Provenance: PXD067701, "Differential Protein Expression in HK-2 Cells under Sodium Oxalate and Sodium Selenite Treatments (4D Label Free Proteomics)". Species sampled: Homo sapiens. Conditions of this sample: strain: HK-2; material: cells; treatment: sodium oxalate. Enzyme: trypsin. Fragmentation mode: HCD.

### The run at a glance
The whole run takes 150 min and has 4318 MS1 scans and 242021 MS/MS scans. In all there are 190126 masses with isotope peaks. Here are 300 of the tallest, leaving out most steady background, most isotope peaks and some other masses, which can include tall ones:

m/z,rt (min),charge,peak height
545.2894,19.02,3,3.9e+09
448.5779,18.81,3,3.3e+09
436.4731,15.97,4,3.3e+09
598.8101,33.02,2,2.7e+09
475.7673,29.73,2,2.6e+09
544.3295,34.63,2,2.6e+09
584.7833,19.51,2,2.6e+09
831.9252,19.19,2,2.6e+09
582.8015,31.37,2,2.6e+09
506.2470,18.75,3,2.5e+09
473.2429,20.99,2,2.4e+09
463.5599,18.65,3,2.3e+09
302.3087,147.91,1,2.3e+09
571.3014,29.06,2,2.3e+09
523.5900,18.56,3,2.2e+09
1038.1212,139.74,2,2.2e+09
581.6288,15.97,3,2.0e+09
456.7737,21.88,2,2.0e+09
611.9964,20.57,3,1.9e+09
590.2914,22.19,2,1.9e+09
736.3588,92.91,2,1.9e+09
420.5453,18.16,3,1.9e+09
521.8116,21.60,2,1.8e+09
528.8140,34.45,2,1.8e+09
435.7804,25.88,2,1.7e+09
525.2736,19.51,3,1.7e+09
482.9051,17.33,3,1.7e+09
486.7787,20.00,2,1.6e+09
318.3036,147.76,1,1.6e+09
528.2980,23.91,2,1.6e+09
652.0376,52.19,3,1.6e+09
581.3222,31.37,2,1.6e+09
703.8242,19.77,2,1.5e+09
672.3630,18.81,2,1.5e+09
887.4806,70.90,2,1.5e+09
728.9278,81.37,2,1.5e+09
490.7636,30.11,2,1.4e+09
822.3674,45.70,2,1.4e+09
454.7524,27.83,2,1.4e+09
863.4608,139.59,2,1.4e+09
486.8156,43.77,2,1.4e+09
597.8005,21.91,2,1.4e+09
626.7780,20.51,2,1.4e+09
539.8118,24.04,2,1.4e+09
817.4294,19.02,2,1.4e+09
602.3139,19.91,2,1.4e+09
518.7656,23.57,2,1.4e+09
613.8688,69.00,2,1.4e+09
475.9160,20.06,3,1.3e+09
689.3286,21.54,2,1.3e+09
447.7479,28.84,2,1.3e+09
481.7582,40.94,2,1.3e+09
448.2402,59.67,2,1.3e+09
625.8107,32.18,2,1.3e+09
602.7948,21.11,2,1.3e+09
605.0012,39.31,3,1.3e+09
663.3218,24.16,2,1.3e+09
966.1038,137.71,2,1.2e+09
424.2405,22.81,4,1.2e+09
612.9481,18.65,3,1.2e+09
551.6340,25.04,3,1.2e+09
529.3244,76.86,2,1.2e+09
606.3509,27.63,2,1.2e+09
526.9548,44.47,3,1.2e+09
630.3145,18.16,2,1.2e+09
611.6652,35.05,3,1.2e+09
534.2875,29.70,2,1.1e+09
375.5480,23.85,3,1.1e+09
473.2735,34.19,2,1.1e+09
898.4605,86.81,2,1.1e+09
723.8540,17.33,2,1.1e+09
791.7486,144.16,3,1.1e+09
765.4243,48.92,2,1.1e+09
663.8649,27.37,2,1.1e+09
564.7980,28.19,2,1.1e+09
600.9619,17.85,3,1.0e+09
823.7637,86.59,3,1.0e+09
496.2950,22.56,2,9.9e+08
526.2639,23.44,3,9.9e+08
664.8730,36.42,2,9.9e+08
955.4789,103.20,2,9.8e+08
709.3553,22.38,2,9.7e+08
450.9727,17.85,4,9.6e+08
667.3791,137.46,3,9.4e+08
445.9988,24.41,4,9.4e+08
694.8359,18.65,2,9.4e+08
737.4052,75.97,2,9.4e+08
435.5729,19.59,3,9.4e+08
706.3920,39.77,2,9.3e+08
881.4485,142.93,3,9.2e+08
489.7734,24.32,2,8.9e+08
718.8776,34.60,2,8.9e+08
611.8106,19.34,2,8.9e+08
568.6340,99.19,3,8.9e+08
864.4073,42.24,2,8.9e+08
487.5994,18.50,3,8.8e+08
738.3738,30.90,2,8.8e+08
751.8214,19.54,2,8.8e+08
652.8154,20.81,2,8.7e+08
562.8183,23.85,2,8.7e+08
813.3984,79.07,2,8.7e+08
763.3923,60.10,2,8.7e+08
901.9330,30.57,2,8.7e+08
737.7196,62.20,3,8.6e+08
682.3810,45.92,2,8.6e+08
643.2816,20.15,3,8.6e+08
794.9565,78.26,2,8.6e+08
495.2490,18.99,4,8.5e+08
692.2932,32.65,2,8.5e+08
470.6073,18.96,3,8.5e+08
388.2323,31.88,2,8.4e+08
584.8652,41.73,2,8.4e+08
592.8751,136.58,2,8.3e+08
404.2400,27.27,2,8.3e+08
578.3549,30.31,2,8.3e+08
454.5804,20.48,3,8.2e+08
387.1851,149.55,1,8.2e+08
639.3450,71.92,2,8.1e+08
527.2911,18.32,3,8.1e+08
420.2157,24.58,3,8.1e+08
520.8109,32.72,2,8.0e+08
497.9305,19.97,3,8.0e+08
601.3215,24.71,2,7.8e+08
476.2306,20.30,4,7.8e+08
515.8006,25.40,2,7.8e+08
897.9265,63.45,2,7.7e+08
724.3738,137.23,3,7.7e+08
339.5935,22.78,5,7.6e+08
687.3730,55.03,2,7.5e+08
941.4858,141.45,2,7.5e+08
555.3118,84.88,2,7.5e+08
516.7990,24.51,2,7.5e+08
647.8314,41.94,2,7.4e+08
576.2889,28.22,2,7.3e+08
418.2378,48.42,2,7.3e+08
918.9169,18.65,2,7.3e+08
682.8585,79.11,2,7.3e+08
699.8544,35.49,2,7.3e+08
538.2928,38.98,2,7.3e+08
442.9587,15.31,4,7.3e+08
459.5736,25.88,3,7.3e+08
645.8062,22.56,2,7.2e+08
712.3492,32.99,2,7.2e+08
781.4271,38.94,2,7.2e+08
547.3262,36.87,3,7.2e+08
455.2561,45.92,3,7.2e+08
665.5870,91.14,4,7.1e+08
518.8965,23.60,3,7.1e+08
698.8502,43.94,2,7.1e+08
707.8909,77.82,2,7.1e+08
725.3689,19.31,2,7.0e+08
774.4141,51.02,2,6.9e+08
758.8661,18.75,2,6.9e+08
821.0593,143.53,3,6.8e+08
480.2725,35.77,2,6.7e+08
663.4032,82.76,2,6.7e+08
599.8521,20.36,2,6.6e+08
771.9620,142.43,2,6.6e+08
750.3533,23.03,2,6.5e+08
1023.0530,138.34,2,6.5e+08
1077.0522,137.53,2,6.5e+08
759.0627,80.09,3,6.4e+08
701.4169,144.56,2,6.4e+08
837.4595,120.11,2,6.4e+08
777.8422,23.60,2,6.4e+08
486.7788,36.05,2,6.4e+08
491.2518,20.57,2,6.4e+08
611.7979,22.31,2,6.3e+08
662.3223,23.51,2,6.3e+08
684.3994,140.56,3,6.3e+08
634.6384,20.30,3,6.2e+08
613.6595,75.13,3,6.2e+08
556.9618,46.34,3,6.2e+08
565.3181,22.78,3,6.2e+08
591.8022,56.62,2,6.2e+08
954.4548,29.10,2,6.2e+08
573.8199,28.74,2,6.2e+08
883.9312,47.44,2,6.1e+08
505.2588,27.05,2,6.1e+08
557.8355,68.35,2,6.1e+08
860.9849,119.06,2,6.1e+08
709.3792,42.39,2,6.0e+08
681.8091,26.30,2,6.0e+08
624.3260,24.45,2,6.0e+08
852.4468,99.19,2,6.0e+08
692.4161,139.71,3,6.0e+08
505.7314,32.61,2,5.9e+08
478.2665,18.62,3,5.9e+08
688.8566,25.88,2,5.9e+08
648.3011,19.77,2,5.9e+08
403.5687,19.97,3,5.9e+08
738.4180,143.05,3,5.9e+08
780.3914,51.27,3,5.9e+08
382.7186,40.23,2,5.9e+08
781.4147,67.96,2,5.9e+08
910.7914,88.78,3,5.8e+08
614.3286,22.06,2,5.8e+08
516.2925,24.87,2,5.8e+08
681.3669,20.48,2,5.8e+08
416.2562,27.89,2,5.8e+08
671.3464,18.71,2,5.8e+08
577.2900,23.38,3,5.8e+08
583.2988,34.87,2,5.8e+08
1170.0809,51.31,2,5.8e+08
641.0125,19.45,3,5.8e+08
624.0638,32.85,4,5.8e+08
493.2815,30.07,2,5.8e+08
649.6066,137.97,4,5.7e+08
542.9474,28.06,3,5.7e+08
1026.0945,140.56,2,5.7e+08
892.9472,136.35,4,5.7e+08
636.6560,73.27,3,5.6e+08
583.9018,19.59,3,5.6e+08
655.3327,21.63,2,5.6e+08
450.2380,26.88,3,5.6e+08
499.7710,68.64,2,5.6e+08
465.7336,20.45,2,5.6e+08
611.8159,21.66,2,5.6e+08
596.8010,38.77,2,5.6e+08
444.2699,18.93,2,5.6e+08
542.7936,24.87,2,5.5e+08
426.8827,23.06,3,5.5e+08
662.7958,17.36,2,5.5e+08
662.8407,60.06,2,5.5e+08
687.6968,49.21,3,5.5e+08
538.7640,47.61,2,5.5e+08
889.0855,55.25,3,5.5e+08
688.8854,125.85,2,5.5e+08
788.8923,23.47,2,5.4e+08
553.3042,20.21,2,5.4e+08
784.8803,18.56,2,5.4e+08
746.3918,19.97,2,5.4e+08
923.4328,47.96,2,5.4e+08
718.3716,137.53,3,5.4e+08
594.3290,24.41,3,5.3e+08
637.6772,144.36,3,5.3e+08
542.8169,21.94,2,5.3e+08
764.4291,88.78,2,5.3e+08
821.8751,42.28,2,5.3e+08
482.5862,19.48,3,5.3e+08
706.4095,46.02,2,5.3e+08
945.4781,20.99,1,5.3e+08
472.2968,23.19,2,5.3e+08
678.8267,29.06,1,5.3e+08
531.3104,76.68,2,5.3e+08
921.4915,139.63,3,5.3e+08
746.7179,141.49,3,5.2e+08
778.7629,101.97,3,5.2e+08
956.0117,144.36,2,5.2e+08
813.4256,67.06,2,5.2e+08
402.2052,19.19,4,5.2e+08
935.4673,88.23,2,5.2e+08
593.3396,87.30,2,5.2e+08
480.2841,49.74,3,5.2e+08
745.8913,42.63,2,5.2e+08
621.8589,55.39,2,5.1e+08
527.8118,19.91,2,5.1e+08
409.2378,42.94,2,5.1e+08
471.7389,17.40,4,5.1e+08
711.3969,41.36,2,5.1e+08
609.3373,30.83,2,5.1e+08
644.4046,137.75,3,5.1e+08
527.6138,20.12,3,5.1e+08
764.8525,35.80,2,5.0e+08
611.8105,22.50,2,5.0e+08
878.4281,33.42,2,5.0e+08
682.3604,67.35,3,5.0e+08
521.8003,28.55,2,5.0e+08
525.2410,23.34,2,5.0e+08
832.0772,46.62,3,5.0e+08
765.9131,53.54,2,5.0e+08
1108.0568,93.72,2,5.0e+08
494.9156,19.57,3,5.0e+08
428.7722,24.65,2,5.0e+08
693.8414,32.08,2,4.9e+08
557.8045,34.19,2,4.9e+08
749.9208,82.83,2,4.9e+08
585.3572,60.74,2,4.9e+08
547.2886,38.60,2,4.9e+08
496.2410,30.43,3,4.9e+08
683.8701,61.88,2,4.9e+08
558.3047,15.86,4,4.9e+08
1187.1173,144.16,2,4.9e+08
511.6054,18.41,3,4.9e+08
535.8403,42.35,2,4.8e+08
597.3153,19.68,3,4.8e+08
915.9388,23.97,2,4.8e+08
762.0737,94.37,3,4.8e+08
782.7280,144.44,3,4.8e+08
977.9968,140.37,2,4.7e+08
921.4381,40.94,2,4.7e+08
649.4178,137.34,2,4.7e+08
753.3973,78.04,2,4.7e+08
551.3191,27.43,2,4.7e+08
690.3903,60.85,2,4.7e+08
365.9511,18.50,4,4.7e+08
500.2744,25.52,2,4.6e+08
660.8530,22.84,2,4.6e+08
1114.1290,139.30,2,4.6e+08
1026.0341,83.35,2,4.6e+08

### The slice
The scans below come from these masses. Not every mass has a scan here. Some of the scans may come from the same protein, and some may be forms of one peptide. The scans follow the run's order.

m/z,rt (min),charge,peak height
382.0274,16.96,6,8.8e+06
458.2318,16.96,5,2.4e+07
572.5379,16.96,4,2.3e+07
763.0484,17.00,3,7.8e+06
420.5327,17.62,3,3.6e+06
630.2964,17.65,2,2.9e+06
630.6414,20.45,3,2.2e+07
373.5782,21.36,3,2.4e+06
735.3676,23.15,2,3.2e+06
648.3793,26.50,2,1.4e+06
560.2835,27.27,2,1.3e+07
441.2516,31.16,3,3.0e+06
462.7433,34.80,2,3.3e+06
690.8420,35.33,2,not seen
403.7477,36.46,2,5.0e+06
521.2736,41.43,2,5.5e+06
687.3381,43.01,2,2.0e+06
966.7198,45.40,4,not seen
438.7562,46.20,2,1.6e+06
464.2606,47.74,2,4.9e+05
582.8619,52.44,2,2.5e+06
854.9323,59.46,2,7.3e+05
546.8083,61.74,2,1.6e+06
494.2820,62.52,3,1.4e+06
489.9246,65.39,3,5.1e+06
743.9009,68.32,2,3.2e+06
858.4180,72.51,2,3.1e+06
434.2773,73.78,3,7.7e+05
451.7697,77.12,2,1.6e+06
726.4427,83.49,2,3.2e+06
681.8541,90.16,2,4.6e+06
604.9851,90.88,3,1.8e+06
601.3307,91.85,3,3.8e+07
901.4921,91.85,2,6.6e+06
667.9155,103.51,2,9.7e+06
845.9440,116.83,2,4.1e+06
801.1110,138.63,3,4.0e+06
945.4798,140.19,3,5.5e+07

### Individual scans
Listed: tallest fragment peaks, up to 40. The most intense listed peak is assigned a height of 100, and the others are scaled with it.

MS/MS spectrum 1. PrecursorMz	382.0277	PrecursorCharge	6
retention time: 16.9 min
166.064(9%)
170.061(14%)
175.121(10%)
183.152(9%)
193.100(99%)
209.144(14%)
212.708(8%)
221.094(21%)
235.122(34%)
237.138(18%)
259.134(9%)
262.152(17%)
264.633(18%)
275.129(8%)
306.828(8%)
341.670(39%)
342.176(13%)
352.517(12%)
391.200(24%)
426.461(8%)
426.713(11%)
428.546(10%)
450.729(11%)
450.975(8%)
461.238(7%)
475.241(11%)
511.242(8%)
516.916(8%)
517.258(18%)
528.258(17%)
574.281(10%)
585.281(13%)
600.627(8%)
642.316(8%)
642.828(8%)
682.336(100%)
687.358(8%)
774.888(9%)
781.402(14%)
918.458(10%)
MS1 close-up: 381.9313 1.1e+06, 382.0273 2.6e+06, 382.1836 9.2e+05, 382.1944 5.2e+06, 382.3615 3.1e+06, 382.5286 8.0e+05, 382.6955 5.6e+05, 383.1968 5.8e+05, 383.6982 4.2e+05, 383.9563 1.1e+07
Suggested sequence: GYLGPPHQGPPMHHVPGHESR
Confidence: firm, 99%
Matched peaks: y6 at 682.34, a2 at 193.10, y6^2 at 341.67, int(PH) at 235.12, b4 at 391.20, b2 at 221.09, int(PPHQG) at 517.26, int(HV) at 237.14, y4^2 at 264.63, y2 at 262.15, y4 at 528.26, y7 at 781.40, int(HV-CO) at 209.14, y5 at 585.28, y9^3 at 352.52, y8-H2O^2 at 450.73, y11^3 at 428.55, y1 at 175.12, y8 at 918.46, y8^3 at 306.83, y16^3 at 600.63, int(HH) at 275.13, y11^2 at 642.32

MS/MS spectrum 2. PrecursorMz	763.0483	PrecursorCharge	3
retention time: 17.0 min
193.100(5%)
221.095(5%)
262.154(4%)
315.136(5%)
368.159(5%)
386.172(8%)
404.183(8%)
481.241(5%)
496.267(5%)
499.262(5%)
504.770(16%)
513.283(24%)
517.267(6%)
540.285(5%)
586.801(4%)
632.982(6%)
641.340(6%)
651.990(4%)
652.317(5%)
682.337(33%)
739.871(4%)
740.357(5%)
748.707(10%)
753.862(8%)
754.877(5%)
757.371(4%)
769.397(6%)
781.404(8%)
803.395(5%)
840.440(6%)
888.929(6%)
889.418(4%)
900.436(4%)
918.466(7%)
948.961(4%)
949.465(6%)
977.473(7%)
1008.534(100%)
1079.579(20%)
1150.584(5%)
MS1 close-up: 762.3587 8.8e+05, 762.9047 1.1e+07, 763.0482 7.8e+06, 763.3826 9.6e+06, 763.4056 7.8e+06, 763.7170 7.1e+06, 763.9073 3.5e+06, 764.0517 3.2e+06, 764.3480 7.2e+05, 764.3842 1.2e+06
The same neutral mass as scan 1, in a different charge state and at about the same time. The peaks in common include scan 1's b2, y2, y6, y7 and y8.
Suggested sequence: GYLGPPHQGPPMHHVPGHESR
Confidence: good, 90%
Matched peaks: y6 at 682.34, y7 at 781.40, b14^2 at 753.86, y18^2 at 977.47, y8 at 918.47, b18^2+i at 949.47, b2 at 221.10, b15^2 at 803.40, a2 at 193.10, y18^3 at 651.99, p-NH3^3 at 757.37, y16^2 at 900.44, b18^2 at 948.96, y2 at 262.15

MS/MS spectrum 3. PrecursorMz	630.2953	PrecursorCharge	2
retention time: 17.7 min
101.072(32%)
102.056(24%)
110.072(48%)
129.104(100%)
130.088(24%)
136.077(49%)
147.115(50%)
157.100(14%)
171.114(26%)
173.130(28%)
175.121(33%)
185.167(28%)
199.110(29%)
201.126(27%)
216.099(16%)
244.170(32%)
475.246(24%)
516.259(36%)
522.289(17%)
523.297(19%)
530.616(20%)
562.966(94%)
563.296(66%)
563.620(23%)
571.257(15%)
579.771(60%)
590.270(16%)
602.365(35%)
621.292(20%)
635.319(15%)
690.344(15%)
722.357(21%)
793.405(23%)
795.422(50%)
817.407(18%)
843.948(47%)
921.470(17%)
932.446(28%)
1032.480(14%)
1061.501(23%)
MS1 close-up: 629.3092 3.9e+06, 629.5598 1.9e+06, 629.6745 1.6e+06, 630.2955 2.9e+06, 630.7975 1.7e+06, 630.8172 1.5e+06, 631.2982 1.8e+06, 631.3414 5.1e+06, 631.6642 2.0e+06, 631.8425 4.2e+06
Suggested sequence: TPEDNLDHYR
Confidence: firm, 99%
Matched peaks: y9^2 at 579.77, Imm-Y at 136.08, Imm-H at 110.07, y1 at 175.12, b2 at 199.11, y7 at 932.45, a2 at 171.11, y3 at 475.25, Imm-E at 102.06, p-H2O^2 at 621.29, y6 at 817.41, y4 at 590.27, y9-NH3^2 at 571.26

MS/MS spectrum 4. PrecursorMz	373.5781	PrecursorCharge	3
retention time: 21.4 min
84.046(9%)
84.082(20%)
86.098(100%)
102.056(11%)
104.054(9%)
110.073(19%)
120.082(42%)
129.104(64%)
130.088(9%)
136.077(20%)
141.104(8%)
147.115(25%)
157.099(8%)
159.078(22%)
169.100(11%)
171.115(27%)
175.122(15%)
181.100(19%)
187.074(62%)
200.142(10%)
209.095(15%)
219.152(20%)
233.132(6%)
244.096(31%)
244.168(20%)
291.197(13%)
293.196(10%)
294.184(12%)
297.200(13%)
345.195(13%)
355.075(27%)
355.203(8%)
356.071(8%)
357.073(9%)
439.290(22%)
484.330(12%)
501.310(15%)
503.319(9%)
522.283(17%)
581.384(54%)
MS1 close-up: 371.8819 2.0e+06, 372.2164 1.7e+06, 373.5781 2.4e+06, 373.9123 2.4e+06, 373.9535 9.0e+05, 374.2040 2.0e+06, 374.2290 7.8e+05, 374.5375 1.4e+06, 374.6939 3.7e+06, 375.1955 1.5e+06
Suggested sequence: LGAPAKPPLVR
Confidence: firm, 99%
Matched peaks: Imm-L/I at 86.10, y5 at 581.38, b2 at 171.12, y8^2 at 439.29, Imm-K-NH3 at 84.08, y1 at 175.12, y5^2 at 291.20, y4 at 484.33, y8^3 at 293.20, y10^2 at 503.32

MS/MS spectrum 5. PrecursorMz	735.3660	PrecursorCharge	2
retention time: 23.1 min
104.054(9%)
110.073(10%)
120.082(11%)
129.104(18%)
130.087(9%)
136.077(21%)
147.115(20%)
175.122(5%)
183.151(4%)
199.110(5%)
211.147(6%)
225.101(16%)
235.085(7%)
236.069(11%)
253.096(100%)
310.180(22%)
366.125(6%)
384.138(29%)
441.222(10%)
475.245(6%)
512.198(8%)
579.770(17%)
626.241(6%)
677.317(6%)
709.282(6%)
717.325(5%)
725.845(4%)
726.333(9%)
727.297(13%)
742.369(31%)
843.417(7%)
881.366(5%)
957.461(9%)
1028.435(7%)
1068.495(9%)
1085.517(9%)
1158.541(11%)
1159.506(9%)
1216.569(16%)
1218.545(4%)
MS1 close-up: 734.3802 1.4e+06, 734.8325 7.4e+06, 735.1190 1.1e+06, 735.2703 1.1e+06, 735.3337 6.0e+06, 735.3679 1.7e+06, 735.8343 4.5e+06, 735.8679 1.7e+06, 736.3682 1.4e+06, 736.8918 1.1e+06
Against scan 3, the neutral mass is about 210.14 Da heavier. Recurring here: that scan's y1, y3 and y9^2.
Suggested sequence: LPTPEDNLDHYR
Confidence: tentative, 60%
Matched peaks: Imm-Y at 136.08, y9^2 at 579.77, y9 at 1158.54, Imm-H at 110.07, y3 at 475.25, b2 at 211.15, y1 at 175.12, a2 at 183.15

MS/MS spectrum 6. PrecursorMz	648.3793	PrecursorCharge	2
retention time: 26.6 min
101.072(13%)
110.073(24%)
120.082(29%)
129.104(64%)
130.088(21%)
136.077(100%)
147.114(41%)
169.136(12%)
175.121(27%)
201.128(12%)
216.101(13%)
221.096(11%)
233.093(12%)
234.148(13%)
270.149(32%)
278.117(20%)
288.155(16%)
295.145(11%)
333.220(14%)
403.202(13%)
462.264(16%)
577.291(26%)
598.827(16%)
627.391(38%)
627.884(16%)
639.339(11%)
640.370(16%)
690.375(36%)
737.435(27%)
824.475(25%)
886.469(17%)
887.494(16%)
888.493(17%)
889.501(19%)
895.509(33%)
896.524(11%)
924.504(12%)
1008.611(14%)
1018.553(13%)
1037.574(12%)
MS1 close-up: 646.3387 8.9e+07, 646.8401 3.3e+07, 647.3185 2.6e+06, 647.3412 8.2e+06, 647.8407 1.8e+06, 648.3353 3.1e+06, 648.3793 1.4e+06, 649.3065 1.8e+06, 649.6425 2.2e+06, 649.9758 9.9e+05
Suggested sequence: SSLLASPGHISVK
Confidence: firm, 99%
Matched peaks: y1-H2O at 129.10, y1 at 147.11, y9 at 895.51, b3-H2O at 270.15, y7 at 737.44, y8 at 824.48, Imm-H at 110.07, y1-NH3 at 130.09, y6 at 640.37, b3 at 288.16, y3 at 333.22, y10 at 1008.61

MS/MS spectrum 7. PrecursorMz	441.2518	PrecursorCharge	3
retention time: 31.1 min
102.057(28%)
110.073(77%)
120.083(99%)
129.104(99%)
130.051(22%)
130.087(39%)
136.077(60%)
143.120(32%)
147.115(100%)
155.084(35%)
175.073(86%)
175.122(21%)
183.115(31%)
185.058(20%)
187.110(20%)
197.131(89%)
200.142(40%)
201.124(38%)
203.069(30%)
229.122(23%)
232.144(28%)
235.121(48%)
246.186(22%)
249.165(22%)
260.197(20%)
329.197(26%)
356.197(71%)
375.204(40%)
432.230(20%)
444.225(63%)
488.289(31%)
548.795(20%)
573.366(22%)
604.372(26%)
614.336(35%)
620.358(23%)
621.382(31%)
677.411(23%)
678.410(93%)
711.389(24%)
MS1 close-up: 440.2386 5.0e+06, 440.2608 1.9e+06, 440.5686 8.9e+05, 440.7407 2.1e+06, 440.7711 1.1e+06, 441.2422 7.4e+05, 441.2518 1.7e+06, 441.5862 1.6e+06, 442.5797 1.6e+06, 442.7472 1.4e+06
Suggested sequence: NLQHLDLLNNK
Confidence: tentative, 40%
Matched peaks: y1 at 147.12, Imm-H at 110.07, b3 at 356.20, a2 at 200.14, y3 at 375.20, y1-NH3 at 130.09, y4 at 488.29

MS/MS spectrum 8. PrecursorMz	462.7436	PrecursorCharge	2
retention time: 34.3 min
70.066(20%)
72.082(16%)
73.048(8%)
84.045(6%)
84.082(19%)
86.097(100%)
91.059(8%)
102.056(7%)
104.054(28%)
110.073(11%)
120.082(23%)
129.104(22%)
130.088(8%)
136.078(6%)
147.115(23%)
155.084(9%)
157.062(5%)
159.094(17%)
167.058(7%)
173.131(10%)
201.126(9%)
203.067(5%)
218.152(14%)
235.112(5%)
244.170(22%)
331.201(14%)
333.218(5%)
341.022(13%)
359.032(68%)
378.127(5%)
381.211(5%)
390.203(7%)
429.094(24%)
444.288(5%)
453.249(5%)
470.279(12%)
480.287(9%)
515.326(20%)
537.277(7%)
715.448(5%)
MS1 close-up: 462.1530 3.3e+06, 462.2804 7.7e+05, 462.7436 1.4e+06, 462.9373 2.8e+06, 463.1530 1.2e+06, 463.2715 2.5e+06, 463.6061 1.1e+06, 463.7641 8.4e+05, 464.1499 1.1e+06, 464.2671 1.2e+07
Suggested sequence: unknown

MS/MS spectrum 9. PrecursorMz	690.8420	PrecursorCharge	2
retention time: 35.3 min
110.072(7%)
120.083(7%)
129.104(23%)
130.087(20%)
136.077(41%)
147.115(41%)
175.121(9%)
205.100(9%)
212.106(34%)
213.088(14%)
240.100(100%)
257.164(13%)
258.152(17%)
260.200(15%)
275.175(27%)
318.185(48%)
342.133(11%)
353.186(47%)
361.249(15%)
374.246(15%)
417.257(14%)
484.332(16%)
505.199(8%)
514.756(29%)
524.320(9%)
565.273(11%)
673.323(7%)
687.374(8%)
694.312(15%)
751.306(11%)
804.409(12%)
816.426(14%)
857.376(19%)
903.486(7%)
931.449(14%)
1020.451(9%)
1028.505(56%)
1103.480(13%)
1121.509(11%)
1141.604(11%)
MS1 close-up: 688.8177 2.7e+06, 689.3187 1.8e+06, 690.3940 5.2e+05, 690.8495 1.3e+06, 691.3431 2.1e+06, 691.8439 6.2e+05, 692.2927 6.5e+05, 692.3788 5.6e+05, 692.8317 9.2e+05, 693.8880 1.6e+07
Suggested sequence: YGEQVNEILC[+57.0215]R
Confidence: tentative, 50%
Matched peaks: b9-H2O at 1028.51, Imm-Y at 136.08, y6 at 804.41, y1 at 175.12, y5-NH3 at 673.32, y7 at 903.49

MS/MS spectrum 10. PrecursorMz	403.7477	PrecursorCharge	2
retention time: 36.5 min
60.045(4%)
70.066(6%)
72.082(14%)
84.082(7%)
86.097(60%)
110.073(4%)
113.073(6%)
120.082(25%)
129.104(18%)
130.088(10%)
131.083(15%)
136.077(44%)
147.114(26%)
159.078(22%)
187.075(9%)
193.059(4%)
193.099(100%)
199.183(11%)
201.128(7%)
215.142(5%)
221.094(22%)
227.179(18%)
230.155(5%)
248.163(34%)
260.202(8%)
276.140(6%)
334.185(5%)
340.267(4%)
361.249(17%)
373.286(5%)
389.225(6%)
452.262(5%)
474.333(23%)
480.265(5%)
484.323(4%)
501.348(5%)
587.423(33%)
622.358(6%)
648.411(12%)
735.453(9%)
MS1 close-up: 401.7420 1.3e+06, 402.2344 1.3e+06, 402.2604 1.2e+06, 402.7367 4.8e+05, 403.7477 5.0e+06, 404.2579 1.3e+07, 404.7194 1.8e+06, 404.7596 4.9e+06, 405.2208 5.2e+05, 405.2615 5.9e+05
Suggested sequence: ASFQLIK
Confidence: good, 95%
Matched peaks: Imm-L/I at 86.10, y1 at 147.11, Imm-F at 120.08, b2 at 159.08, y1-H2O at 129.10, a2 at 131.08, y5 at 648.41, y1-NH3 at 130.09, y6 at 735.45, y2 at 260.20, Imm-K-NH3 at 84.08, int(FQL) at 389.23, y3 at 373.29, y4 at 501.35, Imm-S at 60.05, y4-NH3 at 484.32

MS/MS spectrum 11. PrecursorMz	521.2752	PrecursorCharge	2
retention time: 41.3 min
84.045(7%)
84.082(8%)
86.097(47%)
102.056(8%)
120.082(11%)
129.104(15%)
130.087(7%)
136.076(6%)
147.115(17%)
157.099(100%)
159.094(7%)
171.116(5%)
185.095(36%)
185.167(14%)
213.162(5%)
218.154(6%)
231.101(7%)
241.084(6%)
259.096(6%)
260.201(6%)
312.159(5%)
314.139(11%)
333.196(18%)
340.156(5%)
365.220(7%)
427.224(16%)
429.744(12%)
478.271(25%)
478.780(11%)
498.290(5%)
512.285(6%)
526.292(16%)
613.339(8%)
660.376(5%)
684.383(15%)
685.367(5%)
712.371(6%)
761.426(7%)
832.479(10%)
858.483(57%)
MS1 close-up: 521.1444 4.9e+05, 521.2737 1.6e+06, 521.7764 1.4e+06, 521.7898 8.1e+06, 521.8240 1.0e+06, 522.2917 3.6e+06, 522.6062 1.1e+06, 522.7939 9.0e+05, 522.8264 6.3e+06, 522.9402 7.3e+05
Suggested sequence: EEVATFFAK
Confidence: firm, 99%
Matched peaks: y1 at 147.12, y1-H2O at 129.10, y6 at 684.38, Imm-F at 120.08, Imm-K-NH3 at 84.08, a1 at 102.06, y5 at 613.34, Imm-E-H2O at 84.05, a2 at 231.10, y3 at 365.22, y1-NH3 at 130.09, b2 at 259.10, b2-H2O at 241.08, y4 at 512.29, y2 at 218.15, b3-H2O at 340.16

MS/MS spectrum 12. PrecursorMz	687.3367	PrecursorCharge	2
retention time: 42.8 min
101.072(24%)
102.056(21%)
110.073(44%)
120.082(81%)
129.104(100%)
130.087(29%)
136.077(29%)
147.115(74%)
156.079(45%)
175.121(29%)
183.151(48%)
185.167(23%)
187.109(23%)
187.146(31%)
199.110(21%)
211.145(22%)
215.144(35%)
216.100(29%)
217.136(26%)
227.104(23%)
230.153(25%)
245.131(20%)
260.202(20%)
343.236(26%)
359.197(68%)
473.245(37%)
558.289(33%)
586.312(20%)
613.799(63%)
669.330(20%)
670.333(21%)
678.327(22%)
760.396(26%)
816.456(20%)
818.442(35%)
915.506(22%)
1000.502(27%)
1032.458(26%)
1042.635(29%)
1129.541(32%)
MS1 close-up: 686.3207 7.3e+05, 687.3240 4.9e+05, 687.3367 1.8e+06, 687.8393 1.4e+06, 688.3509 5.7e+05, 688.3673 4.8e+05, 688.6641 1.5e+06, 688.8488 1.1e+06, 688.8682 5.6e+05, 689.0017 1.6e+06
Suggested sequence: FPENNWINPDK
Confidence: firm, 99%
Matched peaks: y1-H2O at 129.10, Imm-F at 120.08, y1 at 147.12, y3 at 359.20, y10^2 at 613.80, y4 at 473.25, y9 at 1129.54, y1-NH3 at 130.09, y8 at 1000.50, a2 at 217.14, p-H2O^2 at 678.33, Imm-E at 102.06, b2 at 245.13

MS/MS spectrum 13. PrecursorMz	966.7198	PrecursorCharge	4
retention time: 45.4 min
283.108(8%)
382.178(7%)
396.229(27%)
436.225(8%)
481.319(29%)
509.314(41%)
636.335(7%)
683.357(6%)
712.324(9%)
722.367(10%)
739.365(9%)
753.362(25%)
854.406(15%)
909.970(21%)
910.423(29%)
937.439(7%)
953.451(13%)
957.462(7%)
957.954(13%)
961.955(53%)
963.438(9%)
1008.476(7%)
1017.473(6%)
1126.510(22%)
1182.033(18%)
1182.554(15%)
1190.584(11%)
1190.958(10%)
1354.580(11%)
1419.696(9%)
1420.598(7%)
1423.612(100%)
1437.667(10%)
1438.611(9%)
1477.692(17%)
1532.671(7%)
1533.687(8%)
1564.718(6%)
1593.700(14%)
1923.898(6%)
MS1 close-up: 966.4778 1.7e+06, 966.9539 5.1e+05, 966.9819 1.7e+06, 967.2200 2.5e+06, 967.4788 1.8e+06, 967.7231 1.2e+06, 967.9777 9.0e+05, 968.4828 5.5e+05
Suggested sequence: [-17.0265]-QVPVM[+15.9949]QGTGMQGASIQGGSQPGGFSPGQNQVTPQDHEK
Confidence: speculative, 30%
Lower-ranked matches: [-17.0265]-QVPVMQGTGM[+15.9949]QGASIQGGSQPGGFSPGQNQVTPQDHEK, speculative, 30%
The site of the modification is ambiguous.
Matched peaks for the first candidate: y18^2 at 961.96, y6 at 753.36, y22^2 at 1126.51, y23-NH3^2 at 1182.03, y13 at 1477.69, y7 at 854.41, y8 at 953.45, b14-NH3 at 1354.58, y13^2 at 739.37, y14 at 1564.72, b20-H2O at 1923.90, y19-NH3^2 at 1017.47

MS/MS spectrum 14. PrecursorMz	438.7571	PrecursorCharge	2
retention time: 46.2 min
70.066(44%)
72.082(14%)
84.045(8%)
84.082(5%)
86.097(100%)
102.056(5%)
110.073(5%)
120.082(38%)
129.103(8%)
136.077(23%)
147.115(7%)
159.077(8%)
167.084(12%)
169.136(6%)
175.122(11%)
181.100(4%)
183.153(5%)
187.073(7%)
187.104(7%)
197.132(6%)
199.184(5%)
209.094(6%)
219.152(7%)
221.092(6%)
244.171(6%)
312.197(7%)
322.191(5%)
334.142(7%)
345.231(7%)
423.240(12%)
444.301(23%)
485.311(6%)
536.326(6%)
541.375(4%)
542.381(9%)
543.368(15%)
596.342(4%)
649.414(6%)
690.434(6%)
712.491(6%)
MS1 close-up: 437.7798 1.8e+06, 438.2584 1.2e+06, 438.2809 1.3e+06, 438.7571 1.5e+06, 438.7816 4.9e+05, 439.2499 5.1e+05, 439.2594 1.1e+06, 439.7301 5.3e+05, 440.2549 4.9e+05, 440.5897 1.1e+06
Suggested sequence: DAFVVIGR
Confidence: firm, 98%
Matched peaks: Imm-L/I at 86.10, Imm-F at 120.08, y4 at 444.30, y5 at 543.37, Imm-V at 72.08, y1 at 175.12, a2 at 159.08, b2 at 187.07, b3 at 334.14, y3 at 345.23, y6 at 690.43

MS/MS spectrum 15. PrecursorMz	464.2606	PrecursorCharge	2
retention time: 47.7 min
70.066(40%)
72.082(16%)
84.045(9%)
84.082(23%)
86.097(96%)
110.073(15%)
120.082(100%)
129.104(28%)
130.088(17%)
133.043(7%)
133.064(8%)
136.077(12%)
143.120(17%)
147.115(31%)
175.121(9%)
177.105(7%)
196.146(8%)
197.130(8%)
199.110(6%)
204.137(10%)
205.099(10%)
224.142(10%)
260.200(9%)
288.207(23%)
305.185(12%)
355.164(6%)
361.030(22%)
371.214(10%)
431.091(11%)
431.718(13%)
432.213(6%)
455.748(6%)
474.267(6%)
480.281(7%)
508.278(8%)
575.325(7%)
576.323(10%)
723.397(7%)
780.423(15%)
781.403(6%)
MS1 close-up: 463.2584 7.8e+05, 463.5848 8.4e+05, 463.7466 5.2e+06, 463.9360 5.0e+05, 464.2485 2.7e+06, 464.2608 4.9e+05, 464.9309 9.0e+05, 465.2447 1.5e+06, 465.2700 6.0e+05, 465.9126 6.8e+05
Suggested sequence: unassigned

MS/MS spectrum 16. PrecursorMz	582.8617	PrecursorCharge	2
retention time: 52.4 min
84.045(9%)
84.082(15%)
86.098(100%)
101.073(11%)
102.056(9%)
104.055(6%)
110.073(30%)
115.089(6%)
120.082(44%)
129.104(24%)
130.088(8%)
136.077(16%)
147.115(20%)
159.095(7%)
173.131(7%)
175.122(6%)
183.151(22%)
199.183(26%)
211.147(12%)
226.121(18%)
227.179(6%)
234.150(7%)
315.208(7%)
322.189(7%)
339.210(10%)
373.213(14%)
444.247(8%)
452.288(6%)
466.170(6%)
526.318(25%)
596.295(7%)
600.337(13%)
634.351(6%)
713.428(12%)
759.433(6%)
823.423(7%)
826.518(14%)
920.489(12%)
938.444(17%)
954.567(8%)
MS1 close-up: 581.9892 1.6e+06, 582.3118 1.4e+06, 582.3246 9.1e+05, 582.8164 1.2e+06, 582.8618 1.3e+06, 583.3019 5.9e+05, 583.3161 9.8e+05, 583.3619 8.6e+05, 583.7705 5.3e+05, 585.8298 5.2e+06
Suggested sequence: LPQLLGVAPEK
Confidence: good, 90%
Lower-ranked matches: IPQLIGVAPEK, speculative, 10%
I/L variants: identical fragment masses.
Matched peaks for the first candidate: Imm-L/I at 86.10, int(LL-CO) at 199.18, y10^2 at 526.32, y1-H2O at 129.10, a2 at 183.15, y1 at 147.12, int(PQ) at 226.12, Imm-K-NH3 at 84.08, y8 at 826.52, y3 at 373.21, y6 at 600.34, y7 at 713.43, b2 at 211.15, Imm-Q at 101.07, b3 at 339.21, Imm-E at 102.06, Imm-E-H2O at 84.05, y1-NH3 at 130.09, y9 at 954.57, y4 at 444.25, int(LL) at 227.18, b4 at 452.29

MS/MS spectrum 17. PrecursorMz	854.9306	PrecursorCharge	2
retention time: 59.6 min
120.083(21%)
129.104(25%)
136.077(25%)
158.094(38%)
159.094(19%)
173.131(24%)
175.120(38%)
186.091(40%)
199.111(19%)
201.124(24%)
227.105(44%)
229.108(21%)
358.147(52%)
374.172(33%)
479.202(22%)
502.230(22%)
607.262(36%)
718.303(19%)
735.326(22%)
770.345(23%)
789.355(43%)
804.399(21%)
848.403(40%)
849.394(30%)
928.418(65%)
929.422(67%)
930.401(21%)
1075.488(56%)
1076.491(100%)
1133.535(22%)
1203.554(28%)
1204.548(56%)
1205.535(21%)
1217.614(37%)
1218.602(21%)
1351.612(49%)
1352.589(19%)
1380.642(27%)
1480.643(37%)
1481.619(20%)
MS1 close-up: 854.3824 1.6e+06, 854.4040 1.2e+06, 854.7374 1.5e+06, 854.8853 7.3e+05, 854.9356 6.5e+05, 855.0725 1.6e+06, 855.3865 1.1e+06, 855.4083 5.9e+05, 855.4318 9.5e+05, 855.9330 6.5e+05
Suggested sequence: SLQYGEQVNEILC[+57.0215]R
Confidence: good, 90%
Matched peaks: b7-NH3 at 789.36, y1 at 175.12, y1-NH3 at 158.09, y10 at 1217.61, y11 at 1380.64, Imm-Y at 136.08, b2 at 201.12, a2 at 173.13, y6 at 804.40

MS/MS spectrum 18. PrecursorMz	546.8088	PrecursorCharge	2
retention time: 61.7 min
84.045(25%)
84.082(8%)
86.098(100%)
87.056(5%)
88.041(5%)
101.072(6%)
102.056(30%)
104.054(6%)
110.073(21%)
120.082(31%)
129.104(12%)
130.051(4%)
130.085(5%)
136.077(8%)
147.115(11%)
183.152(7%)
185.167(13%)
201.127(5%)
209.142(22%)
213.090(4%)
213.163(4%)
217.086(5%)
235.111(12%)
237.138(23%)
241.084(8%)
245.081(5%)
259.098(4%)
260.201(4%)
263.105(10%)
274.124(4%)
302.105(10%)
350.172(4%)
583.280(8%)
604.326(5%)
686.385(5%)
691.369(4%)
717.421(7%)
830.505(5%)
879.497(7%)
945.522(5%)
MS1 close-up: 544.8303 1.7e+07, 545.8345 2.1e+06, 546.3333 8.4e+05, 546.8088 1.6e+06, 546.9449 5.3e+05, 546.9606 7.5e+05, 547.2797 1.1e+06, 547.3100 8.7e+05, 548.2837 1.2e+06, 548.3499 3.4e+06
Suggested sequence: DFIILNETK
Confidence: fair, 80%
Matched peaks: Imm-L/I at 86.10, Imm-F at 120.08, Imm-E at 102.06, Imm-E-H2O at 84.05, a2 at 235.11, y1-H2O at 129.10, y1 at 147.12, b2 at 263.11, Imm-K-NH3 at 84.08, y6 at 717.42, Imm-N at 87.06, y7 at 830.51, a1 at 88.04, y1-NH3 at 130.09

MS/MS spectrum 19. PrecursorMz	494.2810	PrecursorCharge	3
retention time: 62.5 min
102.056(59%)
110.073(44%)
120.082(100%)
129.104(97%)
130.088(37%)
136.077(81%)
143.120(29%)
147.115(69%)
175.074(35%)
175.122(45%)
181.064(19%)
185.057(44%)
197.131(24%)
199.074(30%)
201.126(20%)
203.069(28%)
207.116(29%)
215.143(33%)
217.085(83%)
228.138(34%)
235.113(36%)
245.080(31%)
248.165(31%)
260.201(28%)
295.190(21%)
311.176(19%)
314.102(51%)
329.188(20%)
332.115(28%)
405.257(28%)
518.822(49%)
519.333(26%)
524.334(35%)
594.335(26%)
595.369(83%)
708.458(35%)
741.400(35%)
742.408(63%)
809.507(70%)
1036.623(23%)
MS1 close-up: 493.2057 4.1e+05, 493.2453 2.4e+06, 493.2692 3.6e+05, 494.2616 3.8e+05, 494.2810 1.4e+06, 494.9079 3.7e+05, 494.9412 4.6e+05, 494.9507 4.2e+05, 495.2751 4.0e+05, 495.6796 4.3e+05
Suggested sequence: DSEIGGITIAHVIR
Confidence: firm, 99%
Matched peaks: y5 at 595.37, y7 at 809.51, Imm-E at 102.06, b3-H2O at 314.10, y10^2 at 518.82, y1 at 175.12, Imm-H at 110.07, b2-H2O at 185.06, y6 at 708.46, a2 at 175.07, y4 at 524.33, int(IGG) at 228.14, b3 at 332.12, b2 at 203.07, y7^2 at 405.26, y10 at 1036.62, int(GGIT) at 329.19

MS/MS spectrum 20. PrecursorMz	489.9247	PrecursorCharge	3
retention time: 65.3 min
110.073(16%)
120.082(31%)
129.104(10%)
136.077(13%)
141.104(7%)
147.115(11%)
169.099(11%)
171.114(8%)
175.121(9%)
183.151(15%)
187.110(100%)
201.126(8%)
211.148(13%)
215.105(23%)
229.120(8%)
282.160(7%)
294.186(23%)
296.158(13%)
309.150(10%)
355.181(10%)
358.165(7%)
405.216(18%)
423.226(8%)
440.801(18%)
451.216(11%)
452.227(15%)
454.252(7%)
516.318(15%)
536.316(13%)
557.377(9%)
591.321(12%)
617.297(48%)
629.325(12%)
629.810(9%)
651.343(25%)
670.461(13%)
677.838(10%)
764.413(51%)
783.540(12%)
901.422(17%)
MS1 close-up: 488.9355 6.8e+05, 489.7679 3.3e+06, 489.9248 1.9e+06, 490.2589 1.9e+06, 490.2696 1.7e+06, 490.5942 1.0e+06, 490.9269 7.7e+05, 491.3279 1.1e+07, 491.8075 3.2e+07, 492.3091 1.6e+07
Suggested sequence: LPAWVHFPDTER
Confidence: firm, 99%
Matched peaks: y5 at 617.30, Imm-F at 120.08, y3 at 405.22, y7 at 901.42, Imm-H at 110.07, y11^3 at 452.23, a2 at 183.15, b2 at 211.15, y7^2 at 451.22, y5^2 at 309.15, int(PAW) at 355.18, y11^2 at 677.84, y1 at 175.12, int(PAWV) at 454.25

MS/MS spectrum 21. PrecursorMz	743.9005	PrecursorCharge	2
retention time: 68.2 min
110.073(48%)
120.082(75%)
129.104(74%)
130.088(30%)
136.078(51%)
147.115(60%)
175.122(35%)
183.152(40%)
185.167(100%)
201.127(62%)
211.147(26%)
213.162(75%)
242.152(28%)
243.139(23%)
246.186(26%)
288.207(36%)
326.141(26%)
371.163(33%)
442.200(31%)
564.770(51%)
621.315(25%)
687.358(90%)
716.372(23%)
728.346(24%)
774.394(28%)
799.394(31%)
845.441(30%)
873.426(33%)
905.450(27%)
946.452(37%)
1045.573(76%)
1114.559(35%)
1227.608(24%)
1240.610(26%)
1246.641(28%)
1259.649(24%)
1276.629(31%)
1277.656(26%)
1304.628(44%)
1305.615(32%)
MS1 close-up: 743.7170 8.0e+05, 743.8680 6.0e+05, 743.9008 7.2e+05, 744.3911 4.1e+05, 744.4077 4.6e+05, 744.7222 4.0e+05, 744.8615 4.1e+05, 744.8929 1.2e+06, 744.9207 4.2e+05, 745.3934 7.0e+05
Suggested sequence: LPSDFC[+57.0215]GLTHLVK
Confidence: fair, 70%
Matched peaks: y12^2 at 687.36, Imm-F at 120.08, y1-H2O at 129.10, y1 at 147.12, b10^2 at 564.77, Imm-H at 110.07, a2 at 183.15, y1-NH3 at 130.09, y2 at 246.19, b2 at 211.15, b11^2 at 621.32

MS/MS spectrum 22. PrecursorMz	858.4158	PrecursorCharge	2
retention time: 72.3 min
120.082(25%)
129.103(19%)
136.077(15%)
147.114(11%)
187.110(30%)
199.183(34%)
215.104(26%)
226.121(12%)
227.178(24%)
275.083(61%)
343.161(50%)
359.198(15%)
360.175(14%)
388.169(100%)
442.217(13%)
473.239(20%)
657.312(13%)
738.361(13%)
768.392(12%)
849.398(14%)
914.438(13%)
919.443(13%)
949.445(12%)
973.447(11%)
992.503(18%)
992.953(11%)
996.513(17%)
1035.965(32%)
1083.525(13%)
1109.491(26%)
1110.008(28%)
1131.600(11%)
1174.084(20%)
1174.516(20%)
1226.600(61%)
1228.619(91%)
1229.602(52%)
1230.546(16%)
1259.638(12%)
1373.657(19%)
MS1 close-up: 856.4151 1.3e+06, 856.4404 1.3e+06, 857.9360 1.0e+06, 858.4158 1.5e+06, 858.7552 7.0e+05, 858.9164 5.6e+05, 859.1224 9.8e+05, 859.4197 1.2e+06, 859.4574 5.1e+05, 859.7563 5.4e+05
Relative to scan 12, the neutral mass is about 342.16 Da heavier. Shared peaks include scan 12's y1, y3 and y4.
Suggested sequence: DVQFPENNWINPDK
Confidence: good, 90%
Matched peaks: y10 at 1226.60, b3 at 343.16, a2 at 187.11, b2 at 215.10, Imm-F at 120.08, y4 at 473.24, y1-H2O at 129.10, y11 at 1373.66, y3 at 359.20, p-H2O^2 at 849.40, y1 at 147.11

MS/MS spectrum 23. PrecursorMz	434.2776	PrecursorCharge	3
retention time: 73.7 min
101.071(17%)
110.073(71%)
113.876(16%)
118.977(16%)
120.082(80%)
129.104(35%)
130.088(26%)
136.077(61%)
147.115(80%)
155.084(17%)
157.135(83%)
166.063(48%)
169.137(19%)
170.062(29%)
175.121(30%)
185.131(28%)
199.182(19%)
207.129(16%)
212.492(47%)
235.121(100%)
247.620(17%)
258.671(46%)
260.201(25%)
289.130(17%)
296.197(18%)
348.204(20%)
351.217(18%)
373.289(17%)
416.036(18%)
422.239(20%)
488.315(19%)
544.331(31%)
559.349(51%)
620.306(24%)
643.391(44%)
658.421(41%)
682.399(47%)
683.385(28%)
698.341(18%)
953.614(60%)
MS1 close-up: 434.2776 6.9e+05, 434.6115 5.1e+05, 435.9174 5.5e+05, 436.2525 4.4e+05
Suggested sequence: LPHPVVVADLLK
Confidence: firm, 99%
Matched peaks: y1 at 147.12, Imm-H at 110.07, y9 at 953.61, y5 at 559.35, b6 at 643.39, y6 at 658.42, y1-H2O at 129.10, b5 at 544.33, y1-NH3 at 130.09, y2 at 260.20, b3 at 348.20, y4 at 488.32, y3 at 373.29

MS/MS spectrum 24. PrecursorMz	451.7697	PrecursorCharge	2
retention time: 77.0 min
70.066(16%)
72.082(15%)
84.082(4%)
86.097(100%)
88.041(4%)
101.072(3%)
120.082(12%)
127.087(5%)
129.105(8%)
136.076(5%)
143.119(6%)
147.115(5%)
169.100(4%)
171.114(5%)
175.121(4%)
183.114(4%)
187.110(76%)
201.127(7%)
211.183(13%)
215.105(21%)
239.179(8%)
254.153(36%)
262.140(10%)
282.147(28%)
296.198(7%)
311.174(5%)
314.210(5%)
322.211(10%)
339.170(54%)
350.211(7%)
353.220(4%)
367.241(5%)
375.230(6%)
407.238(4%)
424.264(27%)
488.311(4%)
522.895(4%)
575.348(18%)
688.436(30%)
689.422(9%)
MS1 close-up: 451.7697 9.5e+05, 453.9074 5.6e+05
Suggested sequence: DVLSLLDK
Confidence: firm, 99%
Matched peaks: Imm-L/I at 86.10, a2 at 187.11, y6 at 688.44, b2 at 215.11, y5 at 575.35, Imm-V at 72.08, y2 at 262.14, y1-H2O at 129.11, int(LS) at 201.13, int(LSL-H2O) at 296.20, y3 at 375.23, y1 at 147.12, int(LSL) at 314.21, int(LS-H2O) at 183.11, Imm-K-NH3 at 84.08, a1 at 88.04, y4 at 488.31

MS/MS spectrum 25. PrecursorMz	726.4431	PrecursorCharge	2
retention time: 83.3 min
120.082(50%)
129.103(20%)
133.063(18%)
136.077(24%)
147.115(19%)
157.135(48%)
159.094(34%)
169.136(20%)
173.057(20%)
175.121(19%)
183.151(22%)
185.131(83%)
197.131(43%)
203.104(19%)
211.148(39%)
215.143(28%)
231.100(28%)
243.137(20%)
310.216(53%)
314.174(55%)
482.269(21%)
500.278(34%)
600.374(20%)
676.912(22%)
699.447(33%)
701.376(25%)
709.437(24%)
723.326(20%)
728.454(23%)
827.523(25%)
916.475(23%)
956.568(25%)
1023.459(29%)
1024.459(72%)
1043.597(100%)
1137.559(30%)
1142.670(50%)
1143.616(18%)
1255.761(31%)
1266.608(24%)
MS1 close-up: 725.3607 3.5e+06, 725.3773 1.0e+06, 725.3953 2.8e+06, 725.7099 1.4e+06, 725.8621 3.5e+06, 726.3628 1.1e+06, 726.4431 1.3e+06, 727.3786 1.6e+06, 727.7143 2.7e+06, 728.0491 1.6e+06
Suggested sequence: VPLVSEVQIAQLR
Confidence: firm, 99%
Matched peaks: y9 at 1043.60, b3 at 310.22, y10 at 1142.67, b2 at 197.13, y11 at 1255.76, y8 at 956.57, y7 at 827.52, y6 at 728.45, y12^2 at 676.91, a2 at 169.14, y1 at 175.12

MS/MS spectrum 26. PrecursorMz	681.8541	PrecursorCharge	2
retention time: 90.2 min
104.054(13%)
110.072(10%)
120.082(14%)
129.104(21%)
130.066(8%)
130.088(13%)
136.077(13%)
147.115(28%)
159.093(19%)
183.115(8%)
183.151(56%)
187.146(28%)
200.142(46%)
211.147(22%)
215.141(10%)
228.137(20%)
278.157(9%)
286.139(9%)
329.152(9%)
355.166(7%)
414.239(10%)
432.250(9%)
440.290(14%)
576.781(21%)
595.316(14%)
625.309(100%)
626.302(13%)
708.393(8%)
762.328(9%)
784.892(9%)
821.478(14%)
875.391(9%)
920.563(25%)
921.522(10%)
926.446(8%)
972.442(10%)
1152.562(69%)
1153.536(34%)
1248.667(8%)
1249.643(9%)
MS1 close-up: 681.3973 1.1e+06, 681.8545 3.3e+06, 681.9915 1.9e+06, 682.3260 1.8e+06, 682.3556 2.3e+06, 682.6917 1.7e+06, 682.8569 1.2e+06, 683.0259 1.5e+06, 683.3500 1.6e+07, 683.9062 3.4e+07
Suggested sequence: LPPEQMFELMK
Confidence: firm, 99%
Matched peaks: y10^2 at 625.31, y9 at 1152.56, a2 at 183.15, y1 at 147.12, b2 at 211.15, y9^2 at 576.78, y1-H2O at 129.10, Imm-F at 120.08, Imm-M at 104.05, y1-NH3 at 130.09, y2 at 278.16, int(PEQMFE) at 762.33, y7 at 926.45, int(PEQ) at 355.17

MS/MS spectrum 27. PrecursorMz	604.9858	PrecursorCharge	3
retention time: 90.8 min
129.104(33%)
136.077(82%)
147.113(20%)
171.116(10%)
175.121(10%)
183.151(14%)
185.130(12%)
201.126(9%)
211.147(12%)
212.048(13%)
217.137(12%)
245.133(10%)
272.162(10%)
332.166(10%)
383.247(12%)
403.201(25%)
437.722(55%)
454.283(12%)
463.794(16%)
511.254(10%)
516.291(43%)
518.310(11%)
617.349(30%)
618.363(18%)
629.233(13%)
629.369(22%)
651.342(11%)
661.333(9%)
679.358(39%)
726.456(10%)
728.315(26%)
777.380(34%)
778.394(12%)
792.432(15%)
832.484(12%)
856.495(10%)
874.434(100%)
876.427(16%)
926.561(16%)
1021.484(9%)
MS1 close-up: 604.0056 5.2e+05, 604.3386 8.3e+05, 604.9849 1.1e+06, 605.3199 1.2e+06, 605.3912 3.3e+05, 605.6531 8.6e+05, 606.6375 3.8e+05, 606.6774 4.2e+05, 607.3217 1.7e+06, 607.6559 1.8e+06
Suggested sequence: IPFSAIYFPC[+57.0215]YAHVK
Confidence: firm, 99%
Matched peaks: y7 at 874.43, Imm-Y at 136.08, y7^2 at 437.72, b5 at 516.29, y6 at 777.38, y1-H2O at 129.10, y5 at 617.35, int(PFSA) at 403.20, b6 at 629.37, y1 at 147.11, b7 at 792.43, a2 at 183.15, int(AI) at 185.13, b2 at 211.15, y4 at 454.28, int(PF-CO) at 217.14, y3 at 383.25, int(SAI) at 272.16, int(PFS) at 332.17, int(PF) at 245.13, y8^2 at 511.25, y8 at 1021.48

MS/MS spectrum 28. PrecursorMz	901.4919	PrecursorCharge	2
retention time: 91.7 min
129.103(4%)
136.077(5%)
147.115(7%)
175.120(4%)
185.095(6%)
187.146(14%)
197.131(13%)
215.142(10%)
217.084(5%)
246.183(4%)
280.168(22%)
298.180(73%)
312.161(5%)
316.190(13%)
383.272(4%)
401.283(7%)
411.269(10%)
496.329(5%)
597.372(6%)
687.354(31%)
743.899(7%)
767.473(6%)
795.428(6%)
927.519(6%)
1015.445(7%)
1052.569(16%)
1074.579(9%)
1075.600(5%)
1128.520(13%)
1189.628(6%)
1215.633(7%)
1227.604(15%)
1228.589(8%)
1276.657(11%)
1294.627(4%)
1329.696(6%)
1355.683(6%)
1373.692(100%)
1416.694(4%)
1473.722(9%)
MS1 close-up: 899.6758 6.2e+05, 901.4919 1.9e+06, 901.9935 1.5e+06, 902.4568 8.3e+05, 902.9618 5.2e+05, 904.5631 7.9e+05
Suggested sequence: LTTLPSDFC[+57.0215]GLTHLVK
Confidence: firm, 99%
Matched peaks: y12 at 1373.69, b3-H2O at 298.18, y12^2 at 687.35, a2 at 187.15, b2-H2O at 197.13, b3 at 316.19, y11 at 1276.66, b2 at 215.14, b4-H2O at 411.27, y9 at 1074.58, y13^2 at 743.90, y1 at 147.12, y12-H2O at 1355.68, y8 at 927.52, y7 at 767.47, y10 at 1189.63, int(PS) at 185.10, y5 at 597.37, y4 at 496.33, y2 at 246.18, y1-H2O at 129.10

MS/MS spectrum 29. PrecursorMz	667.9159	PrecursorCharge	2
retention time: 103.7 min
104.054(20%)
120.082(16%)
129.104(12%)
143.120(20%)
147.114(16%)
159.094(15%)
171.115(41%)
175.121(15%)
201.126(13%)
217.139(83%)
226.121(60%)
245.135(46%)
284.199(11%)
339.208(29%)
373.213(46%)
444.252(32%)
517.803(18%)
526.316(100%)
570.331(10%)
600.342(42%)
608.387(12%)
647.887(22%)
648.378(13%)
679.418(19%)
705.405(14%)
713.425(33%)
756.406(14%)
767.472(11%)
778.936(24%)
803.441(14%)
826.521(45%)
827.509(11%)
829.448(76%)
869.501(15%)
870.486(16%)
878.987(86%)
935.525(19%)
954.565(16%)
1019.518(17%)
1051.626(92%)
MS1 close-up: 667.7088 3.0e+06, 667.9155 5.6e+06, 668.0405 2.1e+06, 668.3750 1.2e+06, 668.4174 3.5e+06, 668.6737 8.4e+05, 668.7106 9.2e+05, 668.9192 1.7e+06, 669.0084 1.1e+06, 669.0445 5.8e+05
Compared with scan 16, this peptide measures about 170.11 Da heavier. Shared peaks include scan 16's y1, y3, y4, y6, y7, y8, y9 and y10^2.
Suggested sequence: GLLPQLLGVAPEK
Confidence: fair, 65%
Lower-ranked matches: GLIPQLIGVAPEK, speculative, 35%
I/L variants: identical fragment masses.
Matched peaks for the first candidate: y10^2 at 526.32, y10 at 1051.63, y3 at 373.21, y8 at 826.52, y6 at 600.34, b2 at 171.12, y7 at 713.43, y4 at 444.25, int(LPQ) at 339.21, a2 at 143.12, y10-NH3^2 at 517.80, y1 at 147.11, y9 at 954.57, y1-H2O at 129.10, int(PQLLGV) at 608.39, b3 at 284.20

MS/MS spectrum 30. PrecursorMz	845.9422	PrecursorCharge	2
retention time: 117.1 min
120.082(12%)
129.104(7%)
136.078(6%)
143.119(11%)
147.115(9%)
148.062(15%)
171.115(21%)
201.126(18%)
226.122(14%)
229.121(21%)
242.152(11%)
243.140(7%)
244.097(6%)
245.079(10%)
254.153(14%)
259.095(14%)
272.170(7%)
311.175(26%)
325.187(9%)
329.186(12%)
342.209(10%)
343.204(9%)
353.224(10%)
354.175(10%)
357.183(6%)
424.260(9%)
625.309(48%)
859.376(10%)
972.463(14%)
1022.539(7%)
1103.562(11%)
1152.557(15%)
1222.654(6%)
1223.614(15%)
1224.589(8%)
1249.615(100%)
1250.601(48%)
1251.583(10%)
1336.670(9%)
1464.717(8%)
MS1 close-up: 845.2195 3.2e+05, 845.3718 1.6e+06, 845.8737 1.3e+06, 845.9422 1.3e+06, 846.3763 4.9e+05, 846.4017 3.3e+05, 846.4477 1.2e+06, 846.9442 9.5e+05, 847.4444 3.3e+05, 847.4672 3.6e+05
Compared with scan 26, the neutral mass is about 328.18 Da heavier. Recurring here: scan 26's y1, y9 and y10^2.
Suggested sequence: AVASLPPEQMFELMK
Confidence: good, 90%
Matched peaks: y10 at 1249.62, y10^2 at 625.31, b4-H2O at 311.18, b2 at 171.12, int(SL) at 201.13, y9 at 1152.56, b4 at 329.19, Imm-F at 120.08, a2 at 143.12, b3 at 242.15, y1 at 147.12, b5-H2O at 424.26, y1-H2O at 129.10

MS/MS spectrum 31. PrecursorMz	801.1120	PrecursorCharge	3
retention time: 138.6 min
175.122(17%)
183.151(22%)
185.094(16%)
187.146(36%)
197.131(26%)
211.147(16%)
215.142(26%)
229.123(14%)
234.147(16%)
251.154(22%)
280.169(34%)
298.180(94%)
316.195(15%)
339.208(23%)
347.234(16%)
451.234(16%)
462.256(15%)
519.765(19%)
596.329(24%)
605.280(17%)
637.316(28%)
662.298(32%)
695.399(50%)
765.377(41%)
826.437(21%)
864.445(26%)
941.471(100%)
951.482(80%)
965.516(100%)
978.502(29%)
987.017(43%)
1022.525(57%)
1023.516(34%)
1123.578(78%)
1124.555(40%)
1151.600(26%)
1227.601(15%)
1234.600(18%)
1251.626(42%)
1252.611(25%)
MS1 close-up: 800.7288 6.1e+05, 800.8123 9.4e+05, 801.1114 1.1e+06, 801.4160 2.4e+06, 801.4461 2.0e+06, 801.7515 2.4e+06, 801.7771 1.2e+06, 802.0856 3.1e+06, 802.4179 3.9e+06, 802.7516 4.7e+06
Suggested sequence: LTTLPSDFC[+57.0215]GLTHLVK[+43.0058]LDLSK
Confidence: speculative, 30%
Matched peaks: b3-H2O at 298.18, y17^2 at 987.02, a2 at 187.15, y17-NH3^2 at 978.50, b2 at 215.14, b2-H2O at 197.13, y3 at 347.23, y2 at 234.15, y4 at 462.26, b3 at 316.20

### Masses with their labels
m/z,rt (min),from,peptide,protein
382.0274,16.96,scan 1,GYLGPPHQGPPMHHVPGHESR,CSTF2
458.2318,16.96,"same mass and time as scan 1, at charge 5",GYLGPPHQGPPMHHVPGHESR,CSTF2
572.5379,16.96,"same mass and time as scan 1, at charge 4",GYLGPPHQGPPMHHVPGHESR,CSTF2
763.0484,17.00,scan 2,GYLGPPHQGPPMHHVPGHESR,CSTF2
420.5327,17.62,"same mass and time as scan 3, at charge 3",TPEDNLDHYR,DPP4
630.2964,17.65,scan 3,TPEDNLDHYR,DPP4
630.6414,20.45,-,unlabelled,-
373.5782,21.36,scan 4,LGAPAKPPLVR,STAT6
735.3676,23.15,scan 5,LPTPEDNLDHYR (uncertain),"DPP4, if the peptide is right"
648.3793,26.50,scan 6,SSLLASPGHISVK,ESYT2
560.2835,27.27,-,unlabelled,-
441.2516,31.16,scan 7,NLQHLDLLNNK (only a guess),"LRRC59, if the peptide is right"
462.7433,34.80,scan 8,unlabelled,-
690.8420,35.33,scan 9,YGEQVNEILC[+57.0215]R (uncertain),"DNAJC13, if the peptide is right"
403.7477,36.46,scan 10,ASFQLIK,SBF2
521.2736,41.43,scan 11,EEVATFFAK,TOP1
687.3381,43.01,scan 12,FPENNWINPDK,DNAJA2
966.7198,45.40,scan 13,[-17.0265]-QVPVM[+15.9949]QGTGMQGASIQGGSQPGGFSPGQNQVTPQDHEK (only a guess),"CSTF2, if the peptide is right"
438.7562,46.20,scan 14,DAFVVIGR,PGM3
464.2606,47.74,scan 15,unlabelled,-
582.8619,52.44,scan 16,LPQLLGVAPEK,SLC25A13 (or a close relative)
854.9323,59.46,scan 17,SLQYGEQVNEILC[+57.0215]R,DNAJC13
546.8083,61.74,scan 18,DFIILNETK (uncertain),"DPP4, if the peptide is right"
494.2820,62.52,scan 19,DSEIGGITIAHVIR,STAT6
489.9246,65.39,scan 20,LPAWVHFPDTER,ESYT2
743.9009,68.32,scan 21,LPSDFC[+57.0215]GLTHLVK (uncertain),"LRRC59, if the peptide is right"
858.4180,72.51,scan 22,DVQFPENNWINPDK,DNAJA2
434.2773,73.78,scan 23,LPHPVVVADLLK,URB1
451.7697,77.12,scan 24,DVLSLLDK,YWHAH
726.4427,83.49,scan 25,VPLVSEVQIAQLR,ESYT2
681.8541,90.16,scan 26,LPPEQMFELMK,CSTF2 (or a close relative)
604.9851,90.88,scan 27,IPFSAIYFPC[+57.0215]YAHVK,SLC25A13
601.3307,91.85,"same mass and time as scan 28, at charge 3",LTTLPSDFC[+57.0215]GLTHLVK,LRRC59
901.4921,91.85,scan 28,LTTLPSDFC[+57.0215]GLTHLVK,LRRC59
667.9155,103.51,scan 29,GLLPQLLGVAPEK (I or L uncertain),SLC25A13 (or a close relative)
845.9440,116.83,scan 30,AVASLPPEQMFELMK,CSTF2 (or a close relative)
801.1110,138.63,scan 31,LTTLPSDFC[+57.0215]GLTHLVK[+43.0058]LDLSK (only a guess),"LRRC59, if the peptide is right"
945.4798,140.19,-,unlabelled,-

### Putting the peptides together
- Scans 1, 2, 26 and 30: 3 peptides of Cleavage stimulation factor subunit 2 (CSTF2, P33240). These scans cover residues 131-145 and 345-365 of its 577 residues. 2 of the peptides could also come from a close relative. Scan 13 may belong here too.
- Scans 4 and 19: 2 peptides of Signal transducer and activator of transcription 6 (STAT6, P42226). These scans cover residues 302-312 and 565-578 of its 847 residues.
- Scans 6, 20 and 25: 3 peptides of Extended synaptotagmin-2 (ESYT2, A0FGR8). These scans cover residues 183-194, 367-379 and 738-750 of its 921 residues.
- Scans 12 and 22: 2 peptides of DnaJ homolog subfamily A member 2 (DNAJA2, O60884). These scans cover residues 334-347 of its 412 residues.
- Scans 16, 27 and 29: 3 peptides of Electrogenic aspartate/glutamate antiporter SLC25A13, mitochondrial (SLC25A13, Q9UJS0). These scans cover residues 393-405 and 494-508 of its 675 residues. 2 of the peptides could also come from a close relative.